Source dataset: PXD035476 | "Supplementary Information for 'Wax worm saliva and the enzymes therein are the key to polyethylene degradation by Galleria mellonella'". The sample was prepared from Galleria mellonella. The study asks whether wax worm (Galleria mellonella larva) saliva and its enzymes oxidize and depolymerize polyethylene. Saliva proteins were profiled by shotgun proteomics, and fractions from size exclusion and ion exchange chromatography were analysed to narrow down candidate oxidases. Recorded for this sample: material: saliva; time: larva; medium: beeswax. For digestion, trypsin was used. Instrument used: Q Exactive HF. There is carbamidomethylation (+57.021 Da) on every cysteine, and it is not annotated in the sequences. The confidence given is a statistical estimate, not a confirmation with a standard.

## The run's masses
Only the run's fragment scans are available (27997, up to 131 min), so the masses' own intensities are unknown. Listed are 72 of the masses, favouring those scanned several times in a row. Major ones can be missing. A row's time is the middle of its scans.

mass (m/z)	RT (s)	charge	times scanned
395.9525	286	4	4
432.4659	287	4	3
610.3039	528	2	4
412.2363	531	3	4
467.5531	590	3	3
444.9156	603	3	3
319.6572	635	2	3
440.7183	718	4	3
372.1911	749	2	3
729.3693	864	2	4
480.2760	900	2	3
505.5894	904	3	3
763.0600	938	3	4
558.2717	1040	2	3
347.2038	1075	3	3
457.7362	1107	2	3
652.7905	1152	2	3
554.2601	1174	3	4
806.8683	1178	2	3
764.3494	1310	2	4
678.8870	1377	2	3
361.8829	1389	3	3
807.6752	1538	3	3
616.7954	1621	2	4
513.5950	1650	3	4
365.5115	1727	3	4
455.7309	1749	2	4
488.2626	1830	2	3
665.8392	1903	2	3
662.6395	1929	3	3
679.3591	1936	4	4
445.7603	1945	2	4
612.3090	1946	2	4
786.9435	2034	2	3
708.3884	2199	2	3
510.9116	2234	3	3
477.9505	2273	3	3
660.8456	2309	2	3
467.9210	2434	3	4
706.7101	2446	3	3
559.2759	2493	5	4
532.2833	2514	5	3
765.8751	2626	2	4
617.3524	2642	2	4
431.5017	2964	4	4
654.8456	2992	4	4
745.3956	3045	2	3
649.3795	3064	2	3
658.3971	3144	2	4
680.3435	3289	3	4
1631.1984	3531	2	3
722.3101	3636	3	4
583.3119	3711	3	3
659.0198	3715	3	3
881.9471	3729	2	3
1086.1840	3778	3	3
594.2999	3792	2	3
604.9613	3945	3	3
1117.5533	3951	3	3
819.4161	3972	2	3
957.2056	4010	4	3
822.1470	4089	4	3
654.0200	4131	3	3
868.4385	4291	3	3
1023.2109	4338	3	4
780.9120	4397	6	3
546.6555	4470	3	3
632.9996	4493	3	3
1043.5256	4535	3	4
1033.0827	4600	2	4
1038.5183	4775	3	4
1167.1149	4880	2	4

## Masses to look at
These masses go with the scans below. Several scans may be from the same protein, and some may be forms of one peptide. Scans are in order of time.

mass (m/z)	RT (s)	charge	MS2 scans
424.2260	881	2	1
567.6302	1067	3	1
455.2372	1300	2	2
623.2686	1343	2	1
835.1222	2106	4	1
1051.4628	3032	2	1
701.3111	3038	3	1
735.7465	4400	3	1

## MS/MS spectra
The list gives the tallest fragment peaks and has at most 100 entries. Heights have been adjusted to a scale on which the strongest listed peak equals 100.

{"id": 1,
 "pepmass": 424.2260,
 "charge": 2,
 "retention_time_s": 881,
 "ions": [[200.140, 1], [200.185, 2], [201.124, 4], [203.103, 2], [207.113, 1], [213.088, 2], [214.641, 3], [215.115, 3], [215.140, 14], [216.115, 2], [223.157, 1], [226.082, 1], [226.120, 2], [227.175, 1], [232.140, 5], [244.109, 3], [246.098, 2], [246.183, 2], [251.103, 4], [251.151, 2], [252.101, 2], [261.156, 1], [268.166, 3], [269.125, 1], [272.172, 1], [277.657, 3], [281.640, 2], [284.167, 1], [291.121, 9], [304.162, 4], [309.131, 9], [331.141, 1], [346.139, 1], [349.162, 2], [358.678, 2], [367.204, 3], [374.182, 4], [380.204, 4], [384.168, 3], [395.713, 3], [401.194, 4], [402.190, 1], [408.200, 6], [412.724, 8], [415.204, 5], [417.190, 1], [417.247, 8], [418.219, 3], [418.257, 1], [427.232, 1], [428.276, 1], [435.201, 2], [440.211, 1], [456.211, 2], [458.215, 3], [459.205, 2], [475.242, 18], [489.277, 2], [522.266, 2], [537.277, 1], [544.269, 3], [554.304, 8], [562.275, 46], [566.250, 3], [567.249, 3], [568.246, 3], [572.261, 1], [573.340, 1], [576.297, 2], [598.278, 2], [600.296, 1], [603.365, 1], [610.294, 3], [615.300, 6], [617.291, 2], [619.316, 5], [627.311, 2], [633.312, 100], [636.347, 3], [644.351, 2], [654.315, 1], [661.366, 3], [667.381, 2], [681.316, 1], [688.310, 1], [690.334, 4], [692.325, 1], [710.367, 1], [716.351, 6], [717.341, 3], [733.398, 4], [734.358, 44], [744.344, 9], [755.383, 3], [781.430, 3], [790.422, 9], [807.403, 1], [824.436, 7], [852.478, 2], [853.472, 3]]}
Annotated peaks: y2 at 232.140 | y3 at 418.219 | y4 at 475.242 | y5 at 562.275 | y5²⁺ at 281.640 | y6 at 633.312 | y7 at 734.358 | b2 at 215.140 | y2-NH3 at 215.115 | y3-NH3 at 401.194 | y4-NH3 at 458.215 | y5-H2O at 544.269 | y6-H2O at 615.300 | y7-H2O at 716.351 | y7-H2O²⁺ at 358.678 | b3-H2O at 268.166 | internal GW-CO at 216.115 | internal GW at 244.109 | internal SGW at 331.141
Likeliest peptide: LTASGWGR (very strong)
Protein: Serine protease 3-like (LOC128202220, A0ABM3N247)

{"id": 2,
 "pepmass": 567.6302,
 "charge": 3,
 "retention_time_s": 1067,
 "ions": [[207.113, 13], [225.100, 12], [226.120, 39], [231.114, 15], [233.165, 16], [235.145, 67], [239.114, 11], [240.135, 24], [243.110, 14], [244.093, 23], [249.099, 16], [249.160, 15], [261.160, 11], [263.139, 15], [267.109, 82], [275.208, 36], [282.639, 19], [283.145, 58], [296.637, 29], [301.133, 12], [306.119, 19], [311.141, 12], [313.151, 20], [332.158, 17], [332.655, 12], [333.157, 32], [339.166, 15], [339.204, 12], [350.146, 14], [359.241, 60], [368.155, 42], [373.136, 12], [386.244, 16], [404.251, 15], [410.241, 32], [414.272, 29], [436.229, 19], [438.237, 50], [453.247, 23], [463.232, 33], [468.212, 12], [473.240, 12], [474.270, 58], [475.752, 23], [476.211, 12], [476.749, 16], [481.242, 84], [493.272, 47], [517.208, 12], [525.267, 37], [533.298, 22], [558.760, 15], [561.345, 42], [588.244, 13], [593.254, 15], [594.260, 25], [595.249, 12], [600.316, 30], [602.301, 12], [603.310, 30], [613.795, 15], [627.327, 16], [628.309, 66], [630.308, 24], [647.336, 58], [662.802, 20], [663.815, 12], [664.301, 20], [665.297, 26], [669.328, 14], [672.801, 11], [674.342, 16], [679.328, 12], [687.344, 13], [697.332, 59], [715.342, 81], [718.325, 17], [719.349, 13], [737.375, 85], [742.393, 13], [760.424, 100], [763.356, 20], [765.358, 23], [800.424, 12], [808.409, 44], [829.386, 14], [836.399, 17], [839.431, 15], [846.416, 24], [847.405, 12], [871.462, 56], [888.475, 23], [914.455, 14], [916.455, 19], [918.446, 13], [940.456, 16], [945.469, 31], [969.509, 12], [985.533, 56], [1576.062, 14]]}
Annotated peaks: y2 at 275.208 | y3 at 404.251 | y4 at 533.298 | y5 at 647.336 | y6 at 760.424 | y7 at 888.475 | y8 at 985.533 | y8²⁺ at 493.272 | b2 at 267.109 | b3 at 368.155 | b4 at 481.242 | b5 at 628.309 | b6 at 715.342 | b8 at 940.456 | y3-H2O at 386.244 | y5-NH3 at 630.308 | y7-NH3 at 871.462 | y7-NH3²⁺ at 436.229 | b2-H2O at 249.099 | b3-H2O at 350.146 | b4-H2O at 463.232 | b6-H2O at 697.332 | a2 at 239.114 | a4 at 453.247 | a5 at 600.316 | a6 at 687.344 | internal SPQ at 313.151 | internal FSP at 332.158 | internal PQL at 339.204 | internal NEE at 373.136
Likeliest peptide: HETLFSPQLNEEKK at M+1 (very strong)
Protein: Spermine oxidase-like isoform X2 (LOC113510349, A0ABM3MA62)

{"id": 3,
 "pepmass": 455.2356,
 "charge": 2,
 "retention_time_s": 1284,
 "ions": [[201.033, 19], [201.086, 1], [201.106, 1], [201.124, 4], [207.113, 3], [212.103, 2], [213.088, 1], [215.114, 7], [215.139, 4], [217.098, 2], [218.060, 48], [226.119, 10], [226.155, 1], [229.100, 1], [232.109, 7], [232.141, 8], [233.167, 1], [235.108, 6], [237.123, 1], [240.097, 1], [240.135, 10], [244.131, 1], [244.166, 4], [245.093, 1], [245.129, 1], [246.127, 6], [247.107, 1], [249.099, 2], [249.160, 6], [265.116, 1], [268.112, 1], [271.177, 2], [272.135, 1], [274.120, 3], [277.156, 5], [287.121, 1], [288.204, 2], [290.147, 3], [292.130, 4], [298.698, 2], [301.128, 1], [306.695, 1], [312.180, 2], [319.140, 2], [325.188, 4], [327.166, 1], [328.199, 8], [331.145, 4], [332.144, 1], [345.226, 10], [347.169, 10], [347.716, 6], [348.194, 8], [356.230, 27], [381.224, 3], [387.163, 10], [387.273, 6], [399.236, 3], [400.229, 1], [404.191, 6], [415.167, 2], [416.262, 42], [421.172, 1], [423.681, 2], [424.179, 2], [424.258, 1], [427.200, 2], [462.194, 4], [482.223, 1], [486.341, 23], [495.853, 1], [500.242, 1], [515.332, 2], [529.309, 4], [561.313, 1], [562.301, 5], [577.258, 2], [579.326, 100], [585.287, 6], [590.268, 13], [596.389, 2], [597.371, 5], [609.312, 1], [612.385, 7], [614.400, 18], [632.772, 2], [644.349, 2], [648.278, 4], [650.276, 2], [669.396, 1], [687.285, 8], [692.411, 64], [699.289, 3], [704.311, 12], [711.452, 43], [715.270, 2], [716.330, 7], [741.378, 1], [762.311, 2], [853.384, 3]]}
Annotated peaks: y2 at 232.141 | y3 at 345.226 | y4 at 416.262 | y5 at 579.326 | y6 at 692.411 | b2 at 218.060 | b3 at 331.145 | y2-NH3 at 215.114 | y3-NH3 at 328.199 | y4-NH3 at 399.236 | y5-NH3 at 562.301 | internal YA-CO at 207.113 | internal YA at 235.108 | internal CI-CO at 246.127 | internal IY-CO at 249.160 | internal CI at 274.120 | internal IY at 277.156 | internal IYA at 348.194
Likeliest peptide: GCIYALGR (very strong)
Protein: Uncharacterized protein LOC113510237 (LOC113510237, A0A6J1WFT8)

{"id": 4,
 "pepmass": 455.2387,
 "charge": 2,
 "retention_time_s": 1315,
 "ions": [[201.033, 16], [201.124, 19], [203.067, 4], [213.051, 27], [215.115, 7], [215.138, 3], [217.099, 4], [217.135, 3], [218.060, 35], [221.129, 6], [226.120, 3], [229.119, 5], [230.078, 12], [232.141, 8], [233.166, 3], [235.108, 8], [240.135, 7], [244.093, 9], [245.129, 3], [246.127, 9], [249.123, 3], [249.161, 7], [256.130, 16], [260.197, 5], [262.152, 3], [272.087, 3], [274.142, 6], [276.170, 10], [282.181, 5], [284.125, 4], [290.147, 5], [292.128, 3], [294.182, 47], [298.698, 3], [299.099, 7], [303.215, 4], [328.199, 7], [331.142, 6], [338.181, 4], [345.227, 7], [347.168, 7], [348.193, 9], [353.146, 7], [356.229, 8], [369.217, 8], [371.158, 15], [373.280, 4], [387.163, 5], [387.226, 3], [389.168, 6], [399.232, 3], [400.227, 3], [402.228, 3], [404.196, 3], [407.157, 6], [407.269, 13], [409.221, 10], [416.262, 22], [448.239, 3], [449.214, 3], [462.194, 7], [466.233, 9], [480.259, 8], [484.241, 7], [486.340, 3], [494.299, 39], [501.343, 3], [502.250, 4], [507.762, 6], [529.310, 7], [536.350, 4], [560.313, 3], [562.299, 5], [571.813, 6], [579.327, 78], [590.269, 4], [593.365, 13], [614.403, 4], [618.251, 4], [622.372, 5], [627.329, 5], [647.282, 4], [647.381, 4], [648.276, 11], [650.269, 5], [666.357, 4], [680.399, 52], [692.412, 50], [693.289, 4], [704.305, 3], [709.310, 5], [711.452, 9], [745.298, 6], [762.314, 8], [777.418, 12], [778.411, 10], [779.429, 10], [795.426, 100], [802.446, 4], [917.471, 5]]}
Same precursor as scan 3. Recurring here: that scan's b2, b3, y2, y3, y4, y5 and y6.
Annotated peaks: y2 at 232.141 | y3 at 345.227 | y4 at 416.262 | y5 at 579.327 | y6 at 692.412 | b2 at 218.060 | b3 at 331.142 | y2-NH3 at 215.115 | y3-NH3 at 328.199 | y4-NH3 at 399.232 | y5-NH3 at 562.299 | internal IYA at 348.193
Likeliest peptide: GCIYALGR (strong)
Protein: Uncharacterized protein LOC113510237 (LOC113510237, A0A6J1WFT8)

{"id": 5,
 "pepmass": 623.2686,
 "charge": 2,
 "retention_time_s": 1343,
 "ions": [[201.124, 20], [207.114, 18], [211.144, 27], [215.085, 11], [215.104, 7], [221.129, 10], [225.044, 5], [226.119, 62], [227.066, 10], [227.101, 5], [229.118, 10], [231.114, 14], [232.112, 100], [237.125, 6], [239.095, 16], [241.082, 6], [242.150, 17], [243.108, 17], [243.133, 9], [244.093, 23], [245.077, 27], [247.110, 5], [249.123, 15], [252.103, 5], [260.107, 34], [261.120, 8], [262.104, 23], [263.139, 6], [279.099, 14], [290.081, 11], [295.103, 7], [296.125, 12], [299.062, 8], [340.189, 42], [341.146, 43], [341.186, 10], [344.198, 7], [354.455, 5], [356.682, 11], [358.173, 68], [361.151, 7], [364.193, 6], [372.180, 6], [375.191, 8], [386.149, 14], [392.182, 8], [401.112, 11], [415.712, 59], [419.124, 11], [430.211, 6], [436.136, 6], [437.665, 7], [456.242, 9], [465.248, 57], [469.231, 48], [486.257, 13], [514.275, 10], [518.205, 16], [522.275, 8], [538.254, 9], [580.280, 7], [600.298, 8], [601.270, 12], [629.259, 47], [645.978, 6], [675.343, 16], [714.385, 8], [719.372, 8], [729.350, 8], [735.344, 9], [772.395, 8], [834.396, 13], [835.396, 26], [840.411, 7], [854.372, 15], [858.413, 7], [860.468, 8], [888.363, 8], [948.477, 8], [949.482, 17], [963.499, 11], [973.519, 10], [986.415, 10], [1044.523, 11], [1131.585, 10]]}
Annotated peaks: y2 at 261.120 | y3 at 358.173 | y4 at 518.205 | b2 at 260.107 | b7 at 888.363 | y2-H2O at 243.108 | y2-NH3 at 244.093 | y3-NH3 at 341.146 | a2 at 232.112 | internal PLE at 340.189 | internal LEE at 372.180 | internal CPQ at 386.149 | internal EEC-H2O at 401.112 | internal EEC at 419.124 | internal PLEE at 469.231 | internal PLEEC at 629.259
Likeliest peptide: CVPLEECPQN (moderate)
Protein: Uncharacterized protein LOC113510237 (LOC113510237, A0A6J1WFT8), if the peptide is right

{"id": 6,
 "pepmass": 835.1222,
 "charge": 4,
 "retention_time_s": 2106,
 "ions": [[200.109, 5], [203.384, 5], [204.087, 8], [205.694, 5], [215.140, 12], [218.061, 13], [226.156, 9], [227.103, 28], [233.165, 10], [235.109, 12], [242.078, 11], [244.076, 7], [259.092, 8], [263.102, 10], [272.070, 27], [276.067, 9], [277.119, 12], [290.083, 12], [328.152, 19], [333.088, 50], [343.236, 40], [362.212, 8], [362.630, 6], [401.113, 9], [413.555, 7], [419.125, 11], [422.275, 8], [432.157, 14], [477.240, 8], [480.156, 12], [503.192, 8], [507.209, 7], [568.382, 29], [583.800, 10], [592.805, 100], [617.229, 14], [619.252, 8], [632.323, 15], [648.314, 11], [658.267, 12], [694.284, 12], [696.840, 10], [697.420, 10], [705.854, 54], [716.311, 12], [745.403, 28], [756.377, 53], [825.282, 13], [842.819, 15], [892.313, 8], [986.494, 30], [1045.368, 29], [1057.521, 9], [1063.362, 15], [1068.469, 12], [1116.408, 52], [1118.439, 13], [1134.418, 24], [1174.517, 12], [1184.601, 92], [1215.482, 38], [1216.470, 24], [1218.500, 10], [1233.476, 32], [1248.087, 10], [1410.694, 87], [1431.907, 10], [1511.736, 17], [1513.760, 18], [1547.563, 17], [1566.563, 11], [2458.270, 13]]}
Annotated peaks: y3 at 343.236 | y5 at 568.382 | y6 at 697.420 | y8 at 986.494 | y10 at 1184.601 | y10²⁺ at 592.805 | y12 at 1410.694 | y12²⁺ at 705.854 | y13 at 1511.736 | y13²⁺ at 756.377 | b2 at 290.083 | b3 at 419.125 | b9 at 1063.362 | b10 at 1134.418 | b11 at 1233.476 | y10-H2O²⁺ at 583.800 | y11-H2O²⁺ at 648.314 | y12-H2O²⁺ at 696.840 | b2-H2O at 272.070 | b3-H2O at 401.113 | b7-H2O at 825.282 | b9-H2O at 1045.368 | b10-H2O at 1116.408 | b11-H2O at 1215.482 | b14-H2O at 1547.563 | internal IT at 215.140 | internal GC at 218.061 | internal PK at 226.156 | internal PE at 227.103 | internal YA at 235.109 | internal EE at 259.092 | internal DF at 263.102 | internal CD at 276.067 | internal TPE at 328.152 | internal GCD at 333.088 | internal PKPV at 422.275 | internal VGCD at 432.157 | internal GCDF at 480.156 | internal PTCEE at 617.229
Likeliest peptide: ECEEGTHGYAVGCDFITPEPTCEEPKPVK at M+1 (strong)
Protein: Uncharacterized protein LOC113510237 (LOC113510237, A0A6J1WFT8)

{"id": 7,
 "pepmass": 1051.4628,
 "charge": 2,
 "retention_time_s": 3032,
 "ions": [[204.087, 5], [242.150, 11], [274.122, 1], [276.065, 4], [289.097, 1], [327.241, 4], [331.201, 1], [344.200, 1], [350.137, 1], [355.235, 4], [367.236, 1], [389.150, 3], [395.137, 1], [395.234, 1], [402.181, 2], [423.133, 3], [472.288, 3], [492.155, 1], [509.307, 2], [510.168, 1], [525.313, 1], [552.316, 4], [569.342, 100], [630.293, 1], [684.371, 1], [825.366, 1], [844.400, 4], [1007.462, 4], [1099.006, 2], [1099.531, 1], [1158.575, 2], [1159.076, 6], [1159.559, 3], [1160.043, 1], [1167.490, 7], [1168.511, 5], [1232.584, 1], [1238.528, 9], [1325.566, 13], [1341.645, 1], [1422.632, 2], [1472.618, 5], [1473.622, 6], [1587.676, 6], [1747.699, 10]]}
Annotated peaks: y4 at 472.288 | y5 at 569.342 | y6 at 684.371 | y7 at 844.400 | y8 at 1007.462 | y9 at 1167.490 | y10 at 1238.528 | y11 at 1325.566 | y12 at 1472.618 | y13 at 1587.676 | y14 at 1747.699 | b3 at 242.150 | b4 at 355.235 | b6 at 630.293 | y5-NH3 at 552.316 | a4 at 327.241 | internal IC at 274.122 | internal CD at 276.065 | internal DFS at 350.137 | internal ICD at 389.150 | internal ACY at 395.137 | internal CDF at 423.133 | internal CDFS at 510.168 | y12+i at 1473.622
Likeliest peptide: AGLICDFSACYCDPPTVR (very strong)
Protein: Uncharacterized protein LOC113510237 (LOC113510237, A0A6J1WFT8)

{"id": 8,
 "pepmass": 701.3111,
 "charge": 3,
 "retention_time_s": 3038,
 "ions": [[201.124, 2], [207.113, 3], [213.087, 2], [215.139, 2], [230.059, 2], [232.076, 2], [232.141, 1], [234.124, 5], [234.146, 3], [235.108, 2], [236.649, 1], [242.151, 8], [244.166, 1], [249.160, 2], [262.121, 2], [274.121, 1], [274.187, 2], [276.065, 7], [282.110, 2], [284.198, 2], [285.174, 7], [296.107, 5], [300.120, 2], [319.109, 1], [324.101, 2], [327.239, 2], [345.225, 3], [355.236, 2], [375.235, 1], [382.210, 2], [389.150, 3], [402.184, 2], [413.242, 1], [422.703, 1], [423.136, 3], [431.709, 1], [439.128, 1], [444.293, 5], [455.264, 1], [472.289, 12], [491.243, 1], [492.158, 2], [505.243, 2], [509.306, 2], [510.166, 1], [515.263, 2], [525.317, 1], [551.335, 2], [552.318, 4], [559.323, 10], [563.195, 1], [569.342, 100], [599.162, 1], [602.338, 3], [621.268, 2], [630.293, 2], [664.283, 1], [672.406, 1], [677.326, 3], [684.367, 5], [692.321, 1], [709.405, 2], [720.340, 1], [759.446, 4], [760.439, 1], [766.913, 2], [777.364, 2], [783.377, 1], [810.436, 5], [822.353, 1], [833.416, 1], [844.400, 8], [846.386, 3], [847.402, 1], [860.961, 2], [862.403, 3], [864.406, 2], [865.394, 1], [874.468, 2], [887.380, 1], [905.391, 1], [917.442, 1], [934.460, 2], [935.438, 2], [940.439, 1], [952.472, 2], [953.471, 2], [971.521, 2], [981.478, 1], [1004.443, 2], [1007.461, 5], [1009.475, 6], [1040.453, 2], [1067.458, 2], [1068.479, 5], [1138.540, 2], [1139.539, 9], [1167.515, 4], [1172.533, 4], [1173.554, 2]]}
The same neutral mass as scan 7, in a different charge state and at about the same time. Shared peaks include scan 7's b4, b6, y4, y5, y6, y7, y8 and y9.
Annotated peaks: y2 at 274.187 | y3 at 375.235 | y4 at 472.289 | y4²⁺ at 236.649 | y5 at 569.342 | y5²⁺ at 285.174 | y6 at 684.367 | y7 at 844.400 | y7²⁺ at 422.703 | y8 at 1007.461 | y9 at 1167.515 | b3 at 242.151 | b4 at 355.236 | b5 at 515.263 | b6 at 630.293 | b7 at 777.364 | b8 at 864.406 | b9 at 935.438 | y4-NH3 at 455.264 | y5-H2O at 551.335 | y5-NH3 at 552.318 | b8-H2O at 846.386 | a4 at 327.239 | internal TV at 201.124 | internal FS-CO at 207.113 | internal DP at 213.087 | internal AC at 232.076 | internal FS at 235.108 | internal IC at 274.121 | internal CD at 276.065 | internal GLI at 284.198 | internal CY-CO at 296.107 | internal SAC at 319.109 | internal CY at 324.101 | internal ICD at 389.150 | internal CDF at 423.136 | internal YCD at 439.128 | internal CDFS at 510.166 | internal CYCD at 599.162
Likeliest peptide: AGLICDFSACYCDPPTVR (very strong)
Protein: Uncharacterized protein LOC113510237 (LOC113510237, A0A6J1WFT8)

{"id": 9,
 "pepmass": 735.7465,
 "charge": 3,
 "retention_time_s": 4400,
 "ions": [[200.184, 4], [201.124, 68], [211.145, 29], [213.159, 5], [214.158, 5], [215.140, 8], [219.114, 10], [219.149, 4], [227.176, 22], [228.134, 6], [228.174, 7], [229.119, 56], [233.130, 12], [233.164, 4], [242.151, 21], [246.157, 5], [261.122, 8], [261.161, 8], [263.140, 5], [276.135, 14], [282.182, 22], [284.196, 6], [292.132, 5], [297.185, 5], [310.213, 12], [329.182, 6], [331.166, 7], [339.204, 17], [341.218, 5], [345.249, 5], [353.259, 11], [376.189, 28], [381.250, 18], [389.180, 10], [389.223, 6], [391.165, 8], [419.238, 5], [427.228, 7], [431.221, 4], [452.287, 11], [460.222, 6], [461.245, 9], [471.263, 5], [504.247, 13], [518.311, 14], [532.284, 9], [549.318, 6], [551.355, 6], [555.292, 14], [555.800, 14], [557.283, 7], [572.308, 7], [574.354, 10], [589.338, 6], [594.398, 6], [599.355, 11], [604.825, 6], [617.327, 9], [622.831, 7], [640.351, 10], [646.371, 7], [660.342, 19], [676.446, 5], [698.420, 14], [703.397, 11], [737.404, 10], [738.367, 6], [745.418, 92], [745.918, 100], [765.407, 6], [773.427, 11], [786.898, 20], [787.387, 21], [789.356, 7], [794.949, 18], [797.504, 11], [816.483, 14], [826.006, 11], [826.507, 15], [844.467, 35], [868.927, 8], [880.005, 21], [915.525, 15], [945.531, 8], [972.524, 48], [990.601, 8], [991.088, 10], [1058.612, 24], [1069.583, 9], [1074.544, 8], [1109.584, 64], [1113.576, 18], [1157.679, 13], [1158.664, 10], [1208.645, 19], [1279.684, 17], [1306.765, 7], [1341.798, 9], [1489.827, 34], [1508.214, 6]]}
Annotated peaks: y2 at 246.157 | y4 at 461.245 | y5 at 532.284 | y6 at 660.342 | y7 at 773.427 | y8 at 844.467 | y9 at 972.524 | y10 at 1109.584 | y10²⁺ at 555.292 | y11 at 1208.645 | y11²⁺ at 604.825 | y12 at 1279.684 | y12²⁺ at 640.351 | y14 at 1489.827 | y14²⁺ at 745.418 | y15²⁺ at 794.949 | y17²⁺ at 880.005 | y18²⁺ at 915.525 | b2 at 229.119 | b3 at 376.189 | b5 at 504.247 | b6 at 617.327 | a2 at 201.124 | a6 at 589.338 | internal PL at 211.145 | internal LV at 213.159 | internal FA at 219.114 | internal LF-CO at 233.164 | internal LQ at 242.151 | internal LF at 261.161 | internal FAG at 276.135 | internal PLA at 282.182 | internal LAV at 284.196 | internal LVP at 310.213 | internal AGLV at 341.218 | internal VPLA at 381.250 | internal PLAVH at 518.311 | internal PLAVHQ at 646.371 | y14²⁺+i at 745.918
Likeliest peptide: DLFAGLVPLAVHQALQASQAR (very strong)
Protein: LOW QUALITY PROTEIN: programmed cell death 6-interacting protein (LOC113519075, A0ABM3MDN7)

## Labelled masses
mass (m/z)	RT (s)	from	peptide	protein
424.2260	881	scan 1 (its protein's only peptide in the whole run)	LTASGWGR	Serine protease 3-like (A0ABM3N247) (rests on one peptide)
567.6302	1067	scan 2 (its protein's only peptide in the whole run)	HETLFSPQLNEEKK at M+1	Spermine oxidase-like isoform X2 (A0ABM3MA62) (rests on one peptide)
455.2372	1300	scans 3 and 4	GCIYALGR	Uncharacterized protein LOC113510237 (A0A6J1WFT8)
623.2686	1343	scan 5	CVPLEECPQN (uncertain)	Uncharacterized protein LOC113510237 (A0A6J1WFT8), if the peptide is right
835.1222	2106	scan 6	ECEEGTHGYAVGCDFITPEPTCEEPKPVK at M+1	Uncharacterized protein LOC113510237 (A0A6J1WFT8)
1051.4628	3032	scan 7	AGLICDFSACYCDPPTVR	Uncharacterized protein LOC113510237 (A0A6J1WFT8)
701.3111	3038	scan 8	AGLICDFSACYCDPPTVR	Uncharacterized protein LOC113510237 (A0A6J1WFT8)
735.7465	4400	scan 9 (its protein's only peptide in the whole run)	DLFAGLVPLAVHQALQASQAR	LOW QUALITY PROTEIN: programmed cell death 6-interacting protein (A0ABM3MDN7) (rests on one peptide)

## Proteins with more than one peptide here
- Scans 3, 4, 6, 7 and 8: 3 peptides of Uncharacterized protein LOC113510237 (LOC113510237, A0A6J1WFT8). These scans cover residues 26-33, 37-65 and 69-86 of its 102 residues. Scan 5 may belong here too.